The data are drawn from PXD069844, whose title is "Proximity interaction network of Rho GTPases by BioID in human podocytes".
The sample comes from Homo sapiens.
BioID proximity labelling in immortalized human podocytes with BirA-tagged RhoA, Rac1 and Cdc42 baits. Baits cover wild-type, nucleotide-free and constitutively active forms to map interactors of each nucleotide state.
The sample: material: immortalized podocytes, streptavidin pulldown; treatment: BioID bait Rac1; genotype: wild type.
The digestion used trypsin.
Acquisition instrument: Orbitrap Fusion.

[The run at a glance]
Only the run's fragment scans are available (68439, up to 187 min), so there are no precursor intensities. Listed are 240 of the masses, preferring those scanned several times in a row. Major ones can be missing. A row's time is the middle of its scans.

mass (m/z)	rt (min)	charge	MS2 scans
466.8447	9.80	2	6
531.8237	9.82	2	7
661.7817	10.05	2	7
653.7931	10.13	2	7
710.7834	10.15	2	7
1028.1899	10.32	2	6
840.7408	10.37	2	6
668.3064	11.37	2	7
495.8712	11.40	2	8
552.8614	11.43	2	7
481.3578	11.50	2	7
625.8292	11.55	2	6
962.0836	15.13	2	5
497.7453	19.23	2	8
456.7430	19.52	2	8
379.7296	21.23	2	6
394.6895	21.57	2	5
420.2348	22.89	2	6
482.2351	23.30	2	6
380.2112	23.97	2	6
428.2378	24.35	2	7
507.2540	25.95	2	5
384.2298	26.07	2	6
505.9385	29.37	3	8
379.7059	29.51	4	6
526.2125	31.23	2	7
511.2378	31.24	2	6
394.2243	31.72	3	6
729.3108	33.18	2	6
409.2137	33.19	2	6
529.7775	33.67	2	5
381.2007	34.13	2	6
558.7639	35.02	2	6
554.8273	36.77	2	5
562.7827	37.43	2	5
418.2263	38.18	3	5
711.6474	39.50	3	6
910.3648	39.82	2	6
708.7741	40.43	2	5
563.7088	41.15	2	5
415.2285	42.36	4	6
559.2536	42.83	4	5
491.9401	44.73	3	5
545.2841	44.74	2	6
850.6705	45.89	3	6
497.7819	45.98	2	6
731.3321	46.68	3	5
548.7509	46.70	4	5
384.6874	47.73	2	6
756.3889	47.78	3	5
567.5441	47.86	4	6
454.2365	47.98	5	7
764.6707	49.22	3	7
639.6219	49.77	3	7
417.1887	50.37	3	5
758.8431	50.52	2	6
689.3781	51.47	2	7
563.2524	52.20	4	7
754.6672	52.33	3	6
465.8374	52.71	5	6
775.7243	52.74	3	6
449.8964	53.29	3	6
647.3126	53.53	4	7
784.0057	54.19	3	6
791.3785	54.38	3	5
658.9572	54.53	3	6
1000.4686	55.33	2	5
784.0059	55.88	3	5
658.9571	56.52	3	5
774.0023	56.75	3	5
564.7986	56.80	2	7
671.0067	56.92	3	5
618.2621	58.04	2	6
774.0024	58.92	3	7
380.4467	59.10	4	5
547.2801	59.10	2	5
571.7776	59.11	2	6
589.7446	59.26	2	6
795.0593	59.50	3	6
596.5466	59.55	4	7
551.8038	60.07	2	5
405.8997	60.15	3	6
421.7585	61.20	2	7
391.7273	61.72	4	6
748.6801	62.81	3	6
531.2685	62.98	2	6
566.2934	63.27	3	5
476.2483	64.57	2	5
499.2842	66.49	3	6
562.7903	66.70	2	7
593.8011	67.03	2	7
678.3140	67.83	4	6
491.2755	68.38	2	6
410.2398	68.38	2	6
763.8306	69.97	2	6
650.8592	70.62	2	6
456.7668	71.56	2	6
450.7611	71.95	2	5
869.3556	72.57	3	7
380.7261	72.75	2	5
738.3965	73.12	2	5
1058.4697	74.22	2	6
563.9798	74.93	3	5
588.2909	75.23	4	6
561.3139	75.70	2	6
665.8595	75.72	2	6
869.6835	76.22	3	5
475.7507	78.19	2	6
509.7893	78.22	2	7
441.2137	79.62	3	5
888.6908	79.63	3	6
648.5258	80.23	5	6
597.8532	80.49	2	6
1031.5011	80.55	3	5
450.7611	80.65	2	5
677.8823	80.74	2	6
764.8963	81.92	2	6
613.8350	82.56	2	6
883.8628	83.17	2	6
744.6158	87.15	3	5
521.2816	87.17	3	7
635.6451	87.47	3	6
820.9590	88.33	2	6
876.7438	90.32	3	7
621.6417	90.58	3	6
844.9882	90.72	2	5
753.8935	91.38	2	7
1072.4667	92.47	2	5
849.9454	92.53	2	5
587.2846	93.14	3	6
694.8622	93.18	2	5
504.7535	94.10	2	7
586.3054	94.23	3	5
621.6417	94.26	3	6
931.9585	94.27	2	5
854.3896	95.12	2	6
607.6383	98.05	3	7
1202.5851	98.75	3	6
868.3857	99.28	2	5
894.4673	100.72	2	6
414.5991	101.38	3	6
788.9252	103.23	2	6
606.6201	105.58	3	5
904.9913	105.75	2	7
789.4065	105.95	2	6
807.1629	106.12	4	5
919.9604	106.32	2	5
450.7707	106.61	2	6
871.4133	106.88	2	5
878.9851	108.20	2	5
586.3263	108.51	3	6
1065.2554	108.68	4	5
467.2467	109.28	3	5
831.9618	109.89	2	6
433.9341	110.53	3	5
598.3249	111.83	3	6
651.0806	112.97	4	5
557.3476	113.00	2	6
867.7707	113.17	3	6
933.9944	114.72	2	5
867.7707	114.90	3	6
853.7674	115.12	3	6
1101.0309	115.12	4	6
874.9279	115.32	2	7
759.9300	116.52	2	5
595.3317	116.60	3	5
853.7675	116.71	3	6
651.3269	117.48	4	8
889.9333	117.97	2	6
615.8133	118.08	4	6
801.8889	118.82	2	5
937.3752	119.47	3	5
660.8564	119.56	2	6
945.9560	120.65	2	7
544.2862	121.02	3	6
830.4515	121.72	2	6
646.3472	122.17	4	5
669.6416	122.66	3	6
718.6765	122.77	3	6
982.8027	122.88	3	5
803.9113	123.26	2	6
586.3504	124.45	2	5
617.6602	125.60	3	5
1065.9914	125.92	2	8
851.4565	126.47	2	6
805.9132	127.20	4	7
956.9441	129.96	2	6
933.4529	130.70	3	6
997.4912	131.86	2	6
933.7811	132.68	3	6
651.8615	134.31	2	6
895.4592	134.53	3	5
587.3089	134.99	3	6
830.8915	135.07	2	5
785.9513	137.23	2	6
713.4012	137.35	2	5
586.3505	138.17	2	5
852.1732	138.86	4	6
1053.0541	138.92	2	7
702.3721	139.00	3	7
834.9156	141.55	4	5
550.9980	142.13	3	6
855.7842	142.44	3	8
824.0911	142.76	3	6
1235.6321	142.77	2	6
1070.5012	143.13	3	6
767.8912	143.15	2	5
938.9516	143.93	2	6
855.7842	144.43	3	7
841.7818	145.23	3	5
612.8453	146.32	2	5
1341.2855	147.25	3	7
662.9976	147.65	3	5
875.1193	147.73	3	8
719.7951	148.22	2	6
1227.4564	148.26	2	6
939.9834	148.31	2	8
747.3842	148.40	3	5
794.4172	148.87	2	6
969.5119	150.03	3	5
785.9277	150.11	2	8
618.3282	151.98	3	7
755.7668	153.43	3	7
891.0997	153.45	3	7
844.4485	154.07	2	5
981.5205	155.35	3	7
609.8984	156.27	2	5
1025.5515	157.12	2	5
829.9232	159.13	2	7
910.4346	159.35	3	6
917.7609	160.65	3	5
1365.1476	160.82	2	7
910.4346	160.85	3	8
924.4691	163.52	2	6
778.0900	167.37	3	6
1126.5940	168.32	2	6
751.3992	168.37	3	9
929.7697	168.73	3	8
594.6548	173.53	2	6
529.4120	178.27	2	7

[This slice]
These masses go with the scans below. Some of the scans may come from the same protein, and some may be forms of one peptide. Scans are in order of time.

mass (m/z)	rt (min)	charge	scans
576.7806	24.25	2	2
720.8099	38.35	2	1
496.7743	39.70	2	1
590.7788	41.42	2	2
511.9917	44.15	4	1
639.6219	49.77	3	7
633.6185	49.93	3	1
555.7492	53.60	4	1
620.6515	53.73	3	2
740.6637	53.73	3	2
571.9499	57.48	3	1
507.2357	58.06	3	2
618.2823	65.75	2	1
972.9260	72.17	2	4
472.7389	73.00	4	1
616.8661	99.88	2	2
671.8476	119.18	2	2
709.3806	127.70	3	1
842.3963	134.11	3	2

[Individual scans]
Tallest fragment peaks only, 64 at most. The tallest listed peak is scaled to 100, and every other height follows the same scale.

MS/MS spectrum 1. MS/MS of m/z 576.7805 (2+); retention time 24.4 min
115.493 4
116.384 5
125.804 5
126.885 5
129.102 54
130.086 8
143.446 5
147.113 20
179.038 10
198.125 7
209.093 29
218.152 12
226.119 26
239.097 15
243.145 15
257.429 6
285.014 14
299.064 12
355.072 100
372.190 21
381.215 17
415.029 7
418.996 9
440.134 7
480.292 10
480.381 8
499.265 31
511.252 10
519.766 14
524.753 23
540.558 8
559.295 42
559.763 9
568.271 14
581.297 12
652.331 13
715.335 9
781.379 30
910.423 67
Proposed peptides:
  NKEEAAEYAK, 0.99
From: Small ribosomal subunit protein eS6 (RPS6, P62753)
Matched peaks: y1-H2O at 129.102, y1-NH3 at 130.086, y1 at 147.113, y2 at 218.152, b2-NH3 at 226.119, b2 at 243.145, b3 at 372.190, y3 at 381.215, y9-NH3^2 at 511.252, y9^2 at 519.766, precursor-NH3^2 at 568.271, y5 at 581.297, y6 at 652.331, y7 at 781.379, y8 at 910.423

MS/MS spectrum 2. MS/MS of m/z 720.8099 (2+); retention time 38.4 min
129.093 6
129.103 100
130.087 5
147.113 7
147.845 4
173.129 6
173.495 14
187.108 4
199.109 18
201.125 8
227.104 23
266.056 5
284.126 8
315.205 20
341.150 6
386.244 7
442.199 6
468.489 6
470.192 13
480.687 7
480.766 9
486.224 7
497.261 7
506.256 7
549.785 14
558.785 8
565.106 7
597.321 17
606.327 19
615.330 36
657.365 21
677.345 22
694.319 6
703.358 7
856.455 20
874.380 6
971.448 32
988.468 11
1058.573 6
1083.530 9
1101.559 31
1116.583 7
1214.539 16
Proposed peptides:
  PEGGEPEDDEAPAK, 0.99
From: Cell growth-regulating nucleolar protein (LYAR, Q9NX58)
Matched peaks: y1-H2O at 129.103, y1-NH3 at 130.087, y1 at 147.113, a2 at 199.109, y2-NH3 at 201.125, b2 at 227.104, b3 at 284.126, y3 at 315.205, b4 at 341.150, y4 at 386.244, a5 at 442.199, b5 at 470.192, y9^2 at 486.224, y8 at 874.380, y9 at 971.448, y12 at 1214.539

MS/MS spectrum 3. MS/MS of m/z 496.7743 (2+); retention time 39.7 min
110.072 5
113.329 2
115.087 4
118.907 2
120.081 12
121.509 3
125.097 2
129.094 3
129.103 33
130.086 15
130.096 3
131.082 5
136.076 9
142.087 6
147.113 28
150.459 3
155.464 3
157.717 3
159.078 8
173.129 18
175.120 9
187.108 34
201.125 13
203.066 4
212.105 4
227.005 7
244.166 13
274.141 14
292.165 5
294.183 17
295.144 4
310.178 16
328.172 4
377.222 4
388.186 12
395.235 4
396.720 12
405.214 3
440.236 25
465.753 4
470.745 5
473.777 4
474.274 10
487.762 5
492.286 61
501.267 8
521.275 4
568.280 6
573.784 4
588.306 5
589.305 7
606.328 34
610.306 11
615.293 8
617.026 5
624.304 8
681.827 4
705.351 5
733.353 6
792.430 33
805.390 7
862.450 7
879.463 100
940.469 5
Proposed peptides:
  ISK[Carboxymethyl]NPTFK, 0.75
  something else, 0.25
From: Cell growth-regulating nucleolar protein (LYAR, Q9NX58), if the peptide is right
Matched peaks: imm F at 120.081, y1-H2O at 129.103, y1-NH3 at 130.086, y1 at 147.113, a2 at 173.129, b2 at 201.125, internal NP at 212.105, internal SK[Carboxymethyl] at 274.141, y2 at 294.183, y3-H2O at 377.222, internal SK[Carboxymethyl]N at 388.186, y3 at 395.235, y6^2 at 396.720, y7^2 at 440.236, y4-H2O at 474.274, y4 at 492.286, b4 at 501.267, y5-NH3 at 589.305, y5 at 606.328, y6 at 792.430, y7 at 879.463

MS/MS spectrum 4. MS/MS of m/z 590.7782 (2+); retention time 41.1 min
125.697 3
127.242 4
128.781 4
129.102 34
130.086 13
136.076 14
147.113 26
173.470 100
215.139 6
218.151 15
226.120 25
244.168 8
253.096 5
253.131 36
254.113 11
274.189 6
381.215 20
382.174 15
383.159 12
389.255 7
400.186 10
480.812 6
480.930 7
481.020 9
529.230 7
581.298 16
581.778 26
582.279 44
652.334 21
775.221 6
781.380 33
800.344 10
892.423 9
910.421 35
Against scan 1, this peptide measures about 28.00 Da heavier. The peaks in common include scan 1's y1, y2, y3, y5, y6, y7 and y8. Moved by the same mass: that scan's b3 to 400.186.
Proposed peptides:
  [Formyl]-NKEEAAEYAK, 0.90
From: Small ribosomal subunit protein eS6 (RPS6, P62753)
Matched peaks: y1-H2O at 129.102, y1-NH3 at 130.086, imm Y at 136.076, y1 at 147.113, y2 at 218.151, b2-H2O at 253.131, b2-NH3 at 254.113, y3 at 381.215, b3-H2O at 382.174, b3-NH3 at 383.159, b3 at 400.186, b4 at 529.230, y5 at 581.298, precursor-H2O^2 at 581.778, y6 at 652.334, y7 at 781.380, b7 at 800.344, y8-H2O at 892.423, y8 at 910.421

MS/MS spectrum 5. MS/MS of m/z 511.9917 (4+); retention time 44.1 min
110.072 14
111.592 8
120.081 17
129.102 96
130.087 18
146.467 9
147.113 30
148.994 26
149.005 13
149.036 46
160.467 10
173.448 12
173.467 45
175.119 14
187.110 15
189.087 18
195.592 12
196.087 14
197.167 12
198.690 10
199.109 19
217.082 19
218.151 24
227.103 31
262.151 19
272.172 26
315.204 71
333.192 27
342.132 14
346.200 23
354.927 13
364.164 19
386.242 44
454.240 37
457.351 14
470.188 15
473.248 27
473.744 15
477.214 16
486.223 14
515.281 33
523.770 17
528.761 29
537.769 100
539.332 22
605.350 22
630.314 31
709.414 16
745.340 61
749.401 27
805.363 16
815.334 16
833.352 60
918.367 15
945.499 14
Relative to scan 2, the neutral mass is about 604.33 Da heavier. The peaks in common include that scan's y1, y3, y4 and y9^2.
Proposed peptides:
  KLPEHPEGGEPEDDEAPAK, 0.99
From: Cell growth-regulating nucleolar protein (LYAR, Q9NX58)
Matched peaks: imm H at 110.072, y1-H2O at 129.102, y1-NH3 at 130.087, y1 at 147.113, y2 at 218.151, y3 at 315.204, internal PED at 342.132, internal PEH at 364.164, y4 at 386.242, internal PEGGE at 470.188, b9^2 at 473.248, y9-H2O^2 at 477.214, y9^2 at 486.223, y5 at 515.281, b10-H2O^2 at 528.761, b10^2 at 537.769, b5 at 605.350, y6 at 630.314, y7 at 745.340

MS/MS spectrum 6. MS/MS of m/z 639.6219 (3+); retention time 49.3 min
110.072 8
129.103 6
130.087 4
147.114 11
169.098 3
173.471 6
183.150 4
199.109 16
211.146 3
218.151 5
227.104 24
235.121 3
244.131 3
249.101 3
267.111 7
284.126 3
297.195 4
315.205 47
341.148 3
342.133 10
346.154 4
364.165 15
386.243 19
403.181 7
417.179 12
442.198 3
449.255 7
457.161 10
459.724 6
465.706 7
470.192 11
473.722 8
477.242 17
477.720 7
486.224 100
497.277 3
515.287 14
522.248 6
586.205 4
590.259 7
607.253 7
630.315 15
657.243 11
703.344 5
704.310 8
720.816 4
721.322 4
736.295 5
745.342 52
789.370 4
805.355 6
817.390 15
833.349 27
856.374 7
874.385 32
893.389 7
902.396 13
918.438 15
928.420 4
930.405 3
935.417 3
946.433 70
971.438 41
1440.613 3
Against scan 5, this peptide measures about 128.09 Da lighter. The peaks in common include scan 5's y1, y2, y3, y4, y5, y6, y7 and y9^2. Moved by the same mass, divided by the ion's charge: that scan's b10^2 to 473.722 (b9^2 here).
Proposed peptides:
  LPEHPEGGEPEDDEAPAK, 0.99
From: Cell growth-regulating nucleolar protein (LYAR, Q9NX58)
Matched peaks: imm H at 110.072, y1-H2O at 129.103, y1-NH3 at 130.087, y1 at 147.114, internal AP at 169.098, a2 at 183.150, internal PE-CO at 199.109, b2 at 211.146, y2 at 218.151, internal PE at 227.104, internal HP at 235.121, internal EH-H2O at 249.101, internal EH at 267.111, internal PEG at 284.126, y3-H2O at 297.195, y3 at 315.205, internal PEGG at 341.148, internal PED at 342.133, internal PEH-H2O at 346.154, internal PEH at 364.165, y4 at 386.243, internal PEDD at 457.161, internal PEGGE at 470.192, b9^2 at 473.722, y9^2 at 486.224, y5-H2O at 497.277, y5 at 515.287, b10^2 at 522.248, internal PEDDE at 586.205, internal PEHPE at 590.259, y6 at 630.315, internal PEDDEA at 657.243, b6 at 703.344, y14^2 at 720.816, y14^2 iso1 at 721.322, y7 at 745.342, b8 at 817.390, y8-H2O at 856.374, y8 at 874.385, y17-H2O^2 at 893.389, y17^2 at 902.396, a9 at 918.438, b9-H2O at 928.420, b9 at 946.433, y9 at 971.438, y14 at 1440.613

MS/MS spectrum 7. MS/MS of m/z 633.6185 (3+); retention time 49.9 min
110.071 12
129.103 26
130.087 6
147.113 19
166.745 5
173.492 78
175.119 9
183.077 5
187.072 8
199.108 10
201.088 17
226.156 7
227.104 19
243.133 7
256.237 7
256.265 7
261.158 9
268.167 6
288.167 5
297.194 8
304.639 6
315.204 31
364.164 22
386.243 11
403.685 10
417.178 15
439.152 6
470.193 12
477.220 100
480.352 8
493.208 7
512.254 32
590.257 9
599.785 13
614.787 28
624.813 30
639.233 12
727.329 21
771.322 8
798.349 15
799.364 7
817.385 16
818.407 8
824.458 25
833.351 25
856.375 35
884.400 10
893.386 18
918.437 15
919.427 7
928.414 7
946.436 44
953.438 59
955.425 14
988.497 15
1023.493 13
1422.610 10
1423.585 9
Proposed peptides:
  LPEHPEGGEPEDD[Dehydrated]EAPAK, 0.40
  LPEHPEGGEPED[Dehydrated]DEAPAK, 0.40
  LPEHPEGGEPEDDE[Dehydrated]APAK, 0.10
From: Cell growth-regulating nucleolar protein (LYAR, Q9NX58)
Matched peaks (best match): imm H at 110.071, y1-H2O at 129.103, y1-NH3 at 130.087, y1 at 147.113, internal EA-H2O at 183.077, internal EG at 187.072, internal PE-CO at 199.108, internal EA at 201.088, internal PE at 227.104, y3-H2O at 297.194, y3 at 315.204, y7^2 at 364.164, y4 at 386.243, internal PEDD[Dehydrated] at 439.152, internal PEGGE at 470.193, y9^2 at 477.220, internal EHPE at 493.208, y12-NH3^2 at 590.257, internal PEDD[Dehydrated]EA at 639.233, y7 at 727.329, y15-H2O^2 at 771.322, b8-H2O at 799.364, b8 at 817.385, y8 at 856.375, y17^2 at 893.386, a9 at 918.437, b9-H2O at 928.414, b9 at 946.436, y9 at 953.438, y14 at 1422.610

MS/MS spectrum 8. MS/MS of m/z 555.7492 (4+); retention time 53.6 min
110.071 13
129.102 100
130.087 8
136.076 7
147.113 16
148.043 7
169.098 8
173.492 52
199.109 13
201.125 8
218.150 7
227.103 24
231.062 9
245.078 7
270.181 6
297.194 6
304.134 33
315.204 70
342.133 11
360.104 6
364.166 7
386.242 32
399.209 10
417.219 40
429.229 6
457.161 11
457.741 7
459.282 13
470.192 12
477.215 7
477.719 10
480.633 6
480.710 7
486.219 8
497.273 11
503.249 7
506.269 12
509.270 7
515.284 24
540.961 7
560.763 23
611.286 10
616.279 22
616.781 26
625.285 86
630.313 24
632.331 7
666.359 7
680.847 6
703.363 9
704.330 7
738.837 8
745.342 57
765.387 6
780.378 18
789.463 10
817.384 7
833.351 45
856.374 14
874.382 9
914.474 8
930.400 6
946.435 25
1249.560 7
Against scan 5, this peptide measures about 175.03 Da heavier. Recurring here: scan 5's y1, y2, y3, y4, y5, y6, y7 and y9^2. Moved by the same mass, divided by the ion's charge: scan 5's b5 to 780.378 (b6 here), b9^2 to 560.763 (b10^2 here), b10^2 to 625.285 (b11^2 here).
Proposed peptides:
  [Formyl]-M[Oxidation]KLPEHPEGGEPEDDEAPAK, 0.90
From: Cell growth-regulating nucleolar protein (LYAR, Q9NX58)
Matched peaks: imm H at 110.071, y1-H2O at 129.102, y1-NH3 at 130.087, y1 at 147.113, a1 at 148.043, internal AP at 169.098, internal PE-CO at 199.109, y2-NH3 at 201.125, y2 at 218.150, internal PE at 227.103, internal DD at 231.062, internal ED at 245.078, y3-H2O at 297.194, b2 at 304.134, y3 at 315.204, internal PED at 342.133, internal EDD at 360.104, y7-H2O^2 at 364.166, y4 at 386.242, b3-H2O at 399.209, b3 at 417.219, internal PEDD at 457.161, internal PEGGE at 470.192, y9-H2O^2 at 477.215, y9^2 at 486.219, y5-H2O at 497.273, y5 at 515.284, b10^2 at 560.763, b11-H2O^2 at 616.279, b11-H2O^2 iso1 at 616.781, b11^2 at 625.285, y6 at 630.313, y7 at 745.342, b6 at 780.378, y8-H2O at 856.374, y8 at 874.382, b11 at 1249.560

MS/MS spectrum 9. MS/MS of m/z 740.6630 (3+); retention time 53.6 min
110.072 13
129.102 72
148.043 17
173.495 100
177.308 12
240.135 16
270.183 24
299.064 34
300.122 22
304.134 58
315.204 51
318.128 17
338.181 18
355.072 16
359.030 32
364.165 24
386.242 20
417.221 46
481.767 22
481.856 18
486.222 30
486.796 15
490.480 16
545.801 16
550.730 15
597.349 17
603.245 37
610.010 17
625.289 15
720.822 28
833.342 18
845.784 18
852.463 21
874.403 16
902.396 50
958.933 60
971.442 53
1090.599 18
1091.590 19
Proposed peptides:
  [Formyl]-M[Oxidation]KLPEHPEGGEPEDDEAPAK, 0.40
  something else, 0.60
From: Cell growth-regulating nucleolar protein (LYAR, Q9NX58), if the peptide is right
Matched peaks: imm H at 110.072, y1-H2O at 129.102, a1 at 148.043, b2-CH4SO at 240.135, b2 at 304.134, y3 at 315.204, y7-H2O^2 at 364.165, y4 at 386.242, b3 at 417.221, y9^2 at 486.222, b11^2 at 625.289, y14^2 at 720.822, y17^2 at 902.396, y18^2 at 958.933, y9 at 971.442

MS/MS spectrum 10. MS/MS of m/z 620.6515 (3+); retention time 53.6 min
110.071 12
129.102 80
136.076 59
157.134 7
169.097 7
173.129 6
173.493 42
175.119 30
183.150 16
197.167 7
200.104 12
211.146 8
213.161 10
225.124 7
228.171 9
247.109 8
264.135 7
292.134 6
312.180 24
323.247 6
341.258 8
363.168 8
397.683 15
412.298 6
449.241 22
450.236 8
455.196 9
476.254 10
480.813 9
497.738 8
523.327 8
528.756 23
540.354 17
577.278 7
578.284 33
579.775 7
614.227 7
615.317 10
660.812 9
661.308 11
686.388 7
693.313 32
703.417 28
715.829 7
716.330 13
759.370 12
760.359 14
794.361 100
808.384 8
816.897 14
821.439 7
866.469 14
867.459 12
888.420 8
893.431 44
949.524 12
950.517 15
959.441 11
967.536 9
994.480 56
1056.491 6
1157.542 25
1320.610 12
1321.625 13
Proposed peptides:
  KVLAQYYTVTDEHHR, 0.99
From: Cell growth-regulating nucleolar protein (LYAR, Q9NX58)
Matched peaks: imm H at 110.071, imm Y at 136.076, y1 at 175.119, internal AQ at 200.104, b2-NH3 at 211.146, internal VL at 213.161, y3^2 at 225.124, b2 at 228.171, internal QY-CO at 264.135, internal QY at 292.134, y2 at 312.180, b3-H2O at 323.247, b3 at 341.258, internal AQY at 363.168, y6^2 at 397.683, b4 at 412.298, y3 at 449.241, internal QYY at 455.196, internal LAQY at 476.254, y8^2 at 497.738, b5-NH3 at 523.327, b5 at 540.354, y4 at 578.284, y10^2 at 660.812, y10^2 iso1 at 661.308, b6-NH3 at 686.388, y5 at 693.313, b6 at 703.417, y11-H2O^2 at 715.829, y11-NH3^2 at 716.330, y12^2 at 760.359, y6 at 794.361, y13-NH3^2 at 808.384, y13^2 at 816.897, y7 at 893.431, b8-H2O at 949.524, b8-NH3 at 950.517, b8 at 967.536, y8 at 994.480, y9 at 1157.542, y10 at 1320.610, y10 iso1 at 1321.625

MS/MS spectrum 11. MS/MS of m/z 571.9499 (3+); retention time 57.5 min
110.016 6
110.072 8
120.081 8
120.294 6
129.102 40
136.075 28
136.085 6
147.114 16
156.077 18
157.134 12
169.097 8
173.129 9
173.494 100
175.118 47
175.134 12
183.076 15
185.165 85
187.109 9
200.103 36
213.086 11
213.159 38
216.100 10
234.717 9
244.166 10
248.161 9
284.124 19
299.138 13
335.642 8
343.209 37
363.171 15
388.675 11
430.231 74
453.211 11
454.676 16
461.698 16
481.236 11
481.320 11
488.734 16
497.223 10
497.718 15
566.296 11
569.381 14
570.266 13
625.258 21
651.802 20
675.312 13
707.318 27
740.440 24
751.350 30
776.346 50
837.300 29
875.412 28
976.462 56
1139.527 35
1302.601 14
Proposed peptides:
  VLAQYYTVTD[Dehydrated]EHHR, 0.50
  VLAQYYTVT[Dehydrated]DEHHR, 0.30
  VLAQYYTVTDE[Dehydrated]HHR, 0.10
From: Cell growth-regulating nucleolar protein (LYAR, Q9NX58)
Matched peaks (best match): imm H at 110.072, imm Y at 136.075, y1 at 175.118, a2 at 185.165, internal AQ at 200.103, b2 at 213.159, y6^2 at 388.675, y8^2 at 488.734, y9^2 at 570.266, y10^2 at 651.802, y11-NH3^2 at 707.318, y12^2 at 751.350, y6 at 776.346, y7 at 875.412, y8 at 976.462, y9 at 1139.527, y10 at 1302.601

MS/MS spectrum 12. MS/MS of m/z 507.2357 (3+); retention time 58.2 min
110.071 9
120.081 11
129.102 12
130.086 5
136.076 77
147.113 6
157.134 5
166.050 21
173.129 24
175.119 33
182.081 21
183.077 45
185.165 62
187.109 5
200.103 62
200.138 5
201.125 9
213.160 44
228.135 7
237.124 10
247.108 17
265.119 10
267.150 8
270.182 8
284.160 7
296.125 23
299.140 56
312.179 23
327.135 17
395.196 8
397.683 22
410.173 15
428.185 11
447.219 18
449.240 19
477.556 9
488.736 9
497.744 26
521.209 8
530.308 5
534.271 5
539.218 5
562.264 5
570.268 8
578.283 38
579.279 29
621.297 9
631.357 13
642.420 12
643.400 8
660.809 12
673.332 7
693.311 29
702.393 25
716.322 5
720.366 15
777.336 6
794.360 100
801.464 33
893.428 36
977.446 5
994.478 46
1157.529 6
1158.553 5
Compared with scan 10, the neutral mass is about 340.25 Da lighter. Shared peaks include that scan's y5, y6, y6^2, y7, y8, y8^2, y9 and y10^2. Shifted by that mass: that scan's b5 to 200.103 (b2 here).
Proposed peptides:
  AQYYTVTDEHHR, 0.99
From: Cell growth-regulating nucleolar protein (LYAR, Q9NX58)
Matched peaks: imm H at 110.071, imm Y at 136.076, internal TV-CO at 173.129, y1 at 175.119, b2-NH3 at 183.077, b2 at 200.103, internal TV at 201.125, internal YT-CO at 237.124, internal YT-H2O at 247.108, internal YT at 265.119, internal YY-CO at 299.140, y2 at 312.179, internal YY at 327.135, y6^2 at 397.683, internal YYT-H2O at 410.173, internal YYT at 428.185, y7^2 at 447.219, y3 at 449.240, y8-H2O^2 at 488.736, y8^2 at 497.744, y9-H2O^2 at 570.268, y4 at 578.283, y9^2 at 579.279, y10^2 at 660.809, y5 at 693.311, y11-NH3^2 at 716.322, y6-NH3 at 777.336, y6 at 794.360, y7 at 893.428, y8-NH3 at 977.446, y8 at 994.478, y9 at 1157.529

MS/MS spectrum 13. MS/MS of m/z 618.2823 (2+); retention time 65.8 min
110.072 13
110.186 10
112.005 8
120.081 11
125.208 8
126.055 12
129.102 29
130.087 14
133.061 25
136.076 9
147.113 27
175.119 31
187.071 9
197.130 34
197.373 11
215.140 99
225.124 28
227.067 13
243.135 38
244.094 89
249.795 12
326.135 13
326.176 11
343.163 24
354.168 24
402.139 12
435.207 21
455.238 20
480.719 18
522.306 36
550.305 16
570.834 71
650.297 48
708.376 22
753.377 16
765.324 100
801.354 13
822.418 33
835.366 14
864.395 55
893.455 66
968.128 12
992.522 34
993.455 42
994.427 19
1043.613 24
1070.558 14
Proposed peptides:
  ELEVDSQC[Carboxymethyl]VR, 0.99
From: Lysine-specific demethylase 9 (RSBN1, Q5VWQ0)
Matched peaks: y1 at 175.119, a2 at 215.140, b2-H2O at 225.124, b2 at 243.135, b3-H2O at 354.168, y3 at 435.207, y5 at 650.297, y6 at 765.324, y7 at 864.395
Probable co-eluting peptide: DQVANSAFVER/2 at m/z 618.30, with b2 at 244.094, b3 at 343.163, y4 at 550.305, y6 at 708.376, y7 at 822.418, y8 at 893.455, y9 at 992.522

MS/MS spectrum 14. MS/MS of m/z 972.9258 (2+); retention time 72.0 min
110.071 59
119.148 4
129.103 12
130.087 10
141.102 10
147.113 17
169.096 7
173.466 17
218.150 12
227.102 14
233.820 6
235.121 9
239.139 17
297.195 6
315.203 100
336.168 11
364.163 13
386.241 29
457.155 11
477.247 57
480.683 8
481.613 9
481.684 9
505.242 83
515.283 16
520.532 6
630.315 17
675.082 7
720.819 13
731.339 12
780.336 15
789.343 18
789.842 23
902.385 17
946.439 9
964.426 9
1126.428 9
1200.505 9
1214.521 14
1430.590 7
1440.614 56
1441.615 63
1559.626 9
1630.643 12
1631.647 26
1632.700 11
Against scan 6, the neutral mass is about 27.99 Da heavier. Recurring here: that scan's y2, y3, y4, y5, y6, y14, y14^2 and y17^2. Moved by the same mass: that scan's b2 to 239.139, b6 to 731.339.
Proposed peptides:
  [Formyl]-LPEHPEGGEPEDDEAPAK, 0.80
  something else, 0.20
From: Cell growth-regulating nucleolar protein (LYAR, Q9NX58), if the peptide is right
Matched peaks: imm H at 110.071, y1-H2O at 129.103, y1-NH3 at 130.087, internal AP-CO at 141.102, y1 at 147.113, internal AP at 169.096, y2 at 218.150, internal PE at 227.102, internal HP at 235.121, b2 at 239.139, y3-H2O at 297.195, y3 at 315.203, internal PEH at 364.163, y4 at 386.241, internal PEDD at 457.155, a4 at 477.247, b4 at 505.242, y5 at 515.283, y6 at 630.315, y14^2 at 720.819, b6 at 731.339, y15-H2O^2 at 780.336, y15^2 at 789.343, y15^2 iso1 at 789.842, y17^2 at 902.385, precursor-NH3^2 at 964.426, b11 at 1200.505, y12 at 1214.521, b13 at 1430.590, y14 at 1440.614, y14 iso1 at 1441.615, b14 at 1559.626, b15 at 1630.643

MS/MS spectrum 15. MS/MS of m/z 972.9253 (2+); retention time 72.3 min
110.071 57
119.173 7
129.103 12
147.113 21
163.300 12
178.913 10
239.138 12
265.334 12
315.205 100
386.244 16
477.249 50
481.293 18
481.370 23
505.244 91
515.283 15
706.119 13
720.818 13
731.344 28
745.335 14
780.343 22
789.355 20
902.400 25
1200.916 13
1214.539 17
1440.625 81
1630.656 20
Against scan 6, this peptide measures about 27.99 Da heavier. The peaks in common include that scan's y1, y3, y4, y5, y7, y14, y14^2 and y17^2. Moved by the same mass: that scan's b2 to 239.138, b6 to 731.344.
Proposed peptides:
  [Formyl]-LPEHPEGGEPEDDEAPAK, 0.85
  something else, 0.15
From: Cell growth-regulating nucleolar protein (LYAR, Q9NX58)
Matched peaks: imm H at 110.071, y1-H2O at 129.103, y1 at 147.113, b2 at 239.138, y3 at 315.205, y4 at 386.244, a4 at 477.249, b4 at 505.244, y5 at 515.283, y14^2 at 720.818, b6 at 731.344, y7 at 745.335, y15-H2O^2 at 780.343, y15^2 at 789.355, y17^2 at 902.400, y12 at 1214.539, y14 at 1440.625, b15 at 1630.656

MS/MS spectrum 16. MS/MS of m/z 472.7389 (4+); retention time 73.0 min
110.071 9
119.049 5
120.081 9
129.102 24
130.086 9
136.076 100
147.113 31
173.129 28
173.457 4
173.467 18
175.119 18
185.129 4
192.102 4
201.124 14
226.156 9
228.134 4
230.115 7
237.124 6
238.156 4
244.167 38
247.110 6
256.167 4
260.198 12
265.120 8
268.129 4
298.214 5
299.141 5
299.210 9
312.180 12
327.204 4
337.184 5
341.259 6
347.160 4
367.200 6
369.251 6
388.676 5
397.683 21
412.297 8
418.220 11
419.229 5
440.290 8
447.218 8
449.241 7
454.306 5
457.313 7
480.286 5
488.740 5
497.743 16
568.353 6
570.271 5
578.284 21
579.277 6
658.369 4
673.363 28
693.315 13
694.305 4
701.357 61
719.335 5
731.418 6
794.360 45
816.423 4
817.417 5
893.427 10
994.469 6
Against scan 10, the neutral mass is about 27.99 Da heavier. The peaks in common include scan 10's y3, y4, y5, y6, y6^2, y7, y8 and y8^2. Shifted by that mass: that scan's b2 to 256.167, b3 to 369.251, b4 to 440.290, b5 to 568.353, b6 to 731.418.
Proposed peptides:
  [Formyl]-KVLAQYYTVTDEHHR, 0.75
  something else, 0.25
From: Cell growth-regulating nucleolar protein (LYAR, Q9NX58), if the peptide is right
Matched peaks: imm H at 110.071, a1 at 129.102, imm Y at 136.076, internal TV-CO at 173.129, y1 at 175.119, b3^2 at 185.129, internal TV at 201.124, internal YT-CO at 237.124, b2-H2O at 238.156, internal YT-H2O at 247.110, b2 at 256.167, internal YT at 265.120, y2 at 312.180, a3 at 341.259, y5^2 at 347.160, b3 at 369.251, y6-H2O^2 at 388.676, y6^2 at 397.683, a4 at 412.297, b4 at 440.290, y7^2 at 447.218, y3 at 449.241, y8-H2O^2 at 488.740, y8^2 at 497.743, b5 at 568.353, y9-H2O^2 at 570.271, y4 at 578.284, y9^2 at 579.277, y5 at 693.315, b6 at 731.418, y6 at 794.360, y7 at 893.427, y8 at 994.469

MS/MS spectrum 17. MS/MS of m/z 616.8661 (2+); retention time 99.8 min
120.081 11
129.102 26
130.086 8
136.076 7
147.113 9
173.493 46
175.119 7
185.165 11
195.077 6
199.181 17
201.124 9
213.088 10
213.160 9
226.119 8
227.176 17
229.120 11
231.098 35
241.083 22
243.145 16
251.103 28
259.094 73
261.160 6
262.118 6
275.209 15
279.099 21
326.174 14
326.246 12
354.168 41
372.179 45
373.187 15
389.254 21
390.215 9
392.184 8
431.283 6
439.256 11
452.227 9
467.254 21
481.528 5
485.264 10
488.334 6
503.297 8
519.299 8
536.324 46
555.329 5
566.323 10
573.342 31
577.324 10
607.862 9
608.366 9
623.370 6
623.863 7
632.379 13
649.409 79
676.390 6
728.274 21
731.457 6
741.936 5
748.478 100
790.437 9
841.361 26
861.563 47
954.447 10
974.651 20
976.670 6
Proposed peptides:
  EELLVIFNKK, 0.99
From: Cell growth-regulating nucleolar protein (LYAR, Q9NX58)
Matched peaks: imm F at 120.081, y1-H2O at 129.102, y1-NH3 at 130.086, y1 at 147.113, internal LV-CO at 185.165, internal LL-CO at 199.181, internal LV at 213.160, internal LL at 227.176, a2 at 231.098, b2-H2O at 241.083, internal NK at 243.145, b2 at 259.094, internal IF at 261.160, y2 at 275.209, internal LLV at 326.246, b3-H2O at 354.168, b3 at 372.179, y3 at 389.254, internal FNK at 390.215, y7^2 at 431.283, b4-H2O at 467.254, b4 at 485.264, y4-NH3 at 519.299, y4 at 536.324, b5-H2O at 566.323, precursor-H2O^2 at 607.862, precursor-NH3^2 at 608.366, y5-NH3 at 632.379, y5 at 649.409, y6-NH3 at 731.457, y6 at 748.478, y7 at 861.563, y8 at 974.651

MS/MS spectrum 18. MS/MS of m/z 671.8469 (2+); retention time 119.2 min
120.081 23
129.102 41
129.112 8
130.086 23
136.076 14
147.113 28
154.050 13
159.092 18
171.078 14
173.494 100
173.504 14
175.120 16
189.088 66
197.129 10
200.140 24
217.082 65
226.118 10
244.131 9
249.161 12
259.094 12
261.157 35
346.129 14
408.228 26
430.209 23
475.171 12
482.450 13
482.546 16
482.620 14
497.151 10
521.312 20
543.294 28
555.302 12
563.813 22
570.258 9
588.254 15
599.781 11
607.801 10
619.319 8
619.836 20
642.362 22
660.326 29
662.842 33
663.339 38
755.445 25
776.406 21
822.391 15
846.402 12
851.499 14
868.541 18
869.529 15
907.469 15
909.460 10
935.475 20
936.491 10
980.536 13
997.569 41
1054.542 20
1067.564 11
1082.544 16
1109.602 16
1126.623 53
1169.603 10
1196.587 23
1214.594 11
Proposed peptides: no confident match

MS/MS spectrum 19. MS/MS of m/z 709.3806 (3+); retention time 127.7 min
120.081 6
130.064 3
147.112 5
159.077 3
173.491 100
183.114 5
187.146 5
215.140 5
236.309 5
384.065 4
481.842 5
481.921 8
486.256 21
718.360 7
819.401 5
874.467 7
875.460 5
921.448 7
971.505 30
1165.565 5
Proposed peptides:
  TLSLSGNQLGALPPQLC[Carboxymethyl]SLR, 0.60
  something else, 0.40
From: Leucine-rich repeat-containing protein 57 (LRRC57, Q8N9N7), if the peptide is right
Matched peaks: a2 at 187.146, b2 at 215.140, y8^2 at 486.256, b10 at 971.505

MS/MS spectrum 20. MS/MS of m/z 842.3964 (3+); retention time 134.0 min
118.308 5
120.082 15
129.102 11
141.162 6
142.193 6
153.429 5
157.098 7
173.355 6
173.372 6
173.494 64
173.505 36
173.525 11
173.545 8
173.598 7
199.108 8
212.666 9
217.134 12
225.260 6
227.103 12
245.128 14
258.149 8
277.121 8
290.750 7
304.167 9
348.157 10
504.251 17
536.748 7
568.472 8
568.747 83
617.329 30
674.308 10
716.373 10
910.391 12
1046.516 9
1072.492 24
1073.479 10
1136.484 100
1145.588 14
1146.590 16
Proposed peptides:
  GVFEAIVDQSPFVPEETM[Oxidation]EEQK, 0.90
From: Ribosomal RNA processing protein 1 homolog B (RRP1B, Q14684)
Matched peaks: imm F at 120.082, a2 at 129.102, b2 at 157.098, internal PE-CO at 199.108, internal PF-CO at 217.134, internal PE at 227.103, internal PF at 245.128, y2-NH3 at 258.149, internal FE at 277.121, b3 at 304.167, internal FEA at 348.157, b5 at 504.251, y9-CH4SO^2 at 536.748, y9^2 at 568.747, b6 at 617.329, y7 at 910.391, b10 at 1046.516, y9 at 1136.484

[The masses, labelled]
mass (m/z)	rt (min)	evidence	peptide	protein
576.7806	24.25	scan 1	NKEEAAEYAK	RPS6
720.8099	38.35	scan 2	PEGGEPEDDEAPAK	LYAR
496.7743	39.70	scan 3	ISK[Carboxymethyl]NPTFK (uncertain)	LYAR, if the peptide is right
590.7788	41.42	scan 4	[Formyl]-NKEEAAEYAK	RPS6
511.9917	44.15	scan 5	KLPEHPEGGEPEDDEAPAK	LYAR
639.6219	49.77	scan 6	LPEHPEGGEPEDDEAPAK	LYAR
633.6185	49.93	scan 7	LPEHPEGGEPEDD[Dehydrated]EAPAK (site uncertain)	LYAR
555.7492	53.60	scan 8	[Formyl]-M[Oxidation]KLPEHPEGGEPEDDEAPAK	LYAR
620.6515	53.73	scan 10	KVLAQYYTVTDEHHR	LYAR
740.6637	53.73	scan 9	[Formyl]-M[Oxidation]KLPEHPEGGEPEDDEAPAK (only a guess)	LYAR, if the peptide is right
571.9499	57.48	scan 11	VLAQYYTVTD[Dehydrated]EHHR (site uncertain)	LYAR
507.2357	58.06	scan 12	AQYYTVTDEHHR	LYAR
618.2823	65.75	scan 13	ELEVDSQC[Carboxymethyl]VR	RSBN1
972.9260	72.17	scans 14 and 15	[Formyl]-LPEHPEGGEPEDDEAPAK	LYAR
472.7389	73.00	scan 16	[Formyl]-KVLAQYYTVTDEHHR (uncertain)	LYAR, if the peptide is right
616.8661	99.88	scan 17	EELLVIFNKK	LYAR
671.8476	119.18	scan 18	unknown	-
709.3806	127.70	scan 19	TLSLSGNQLGALPPQLC[Carboxymethyl]SLR (uncertain)	LRRC57, if the peptide is right
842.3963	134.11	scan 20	GVFEAIVDQSPFVPEETM[Oxidation]EEQK	RRP1B

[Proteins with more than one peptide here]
- Scans 2, 5, 6, 7, 8, 10, 11, 12, 15 and 17: 8 peptides of Cell growth-regulating nucleolar protein (LYAR, Q9NX58). These scans cover residues 287-306, 335-349 and 352-361 of its 379 residues. Scans 3, 9, 14 and 16 may belong here too.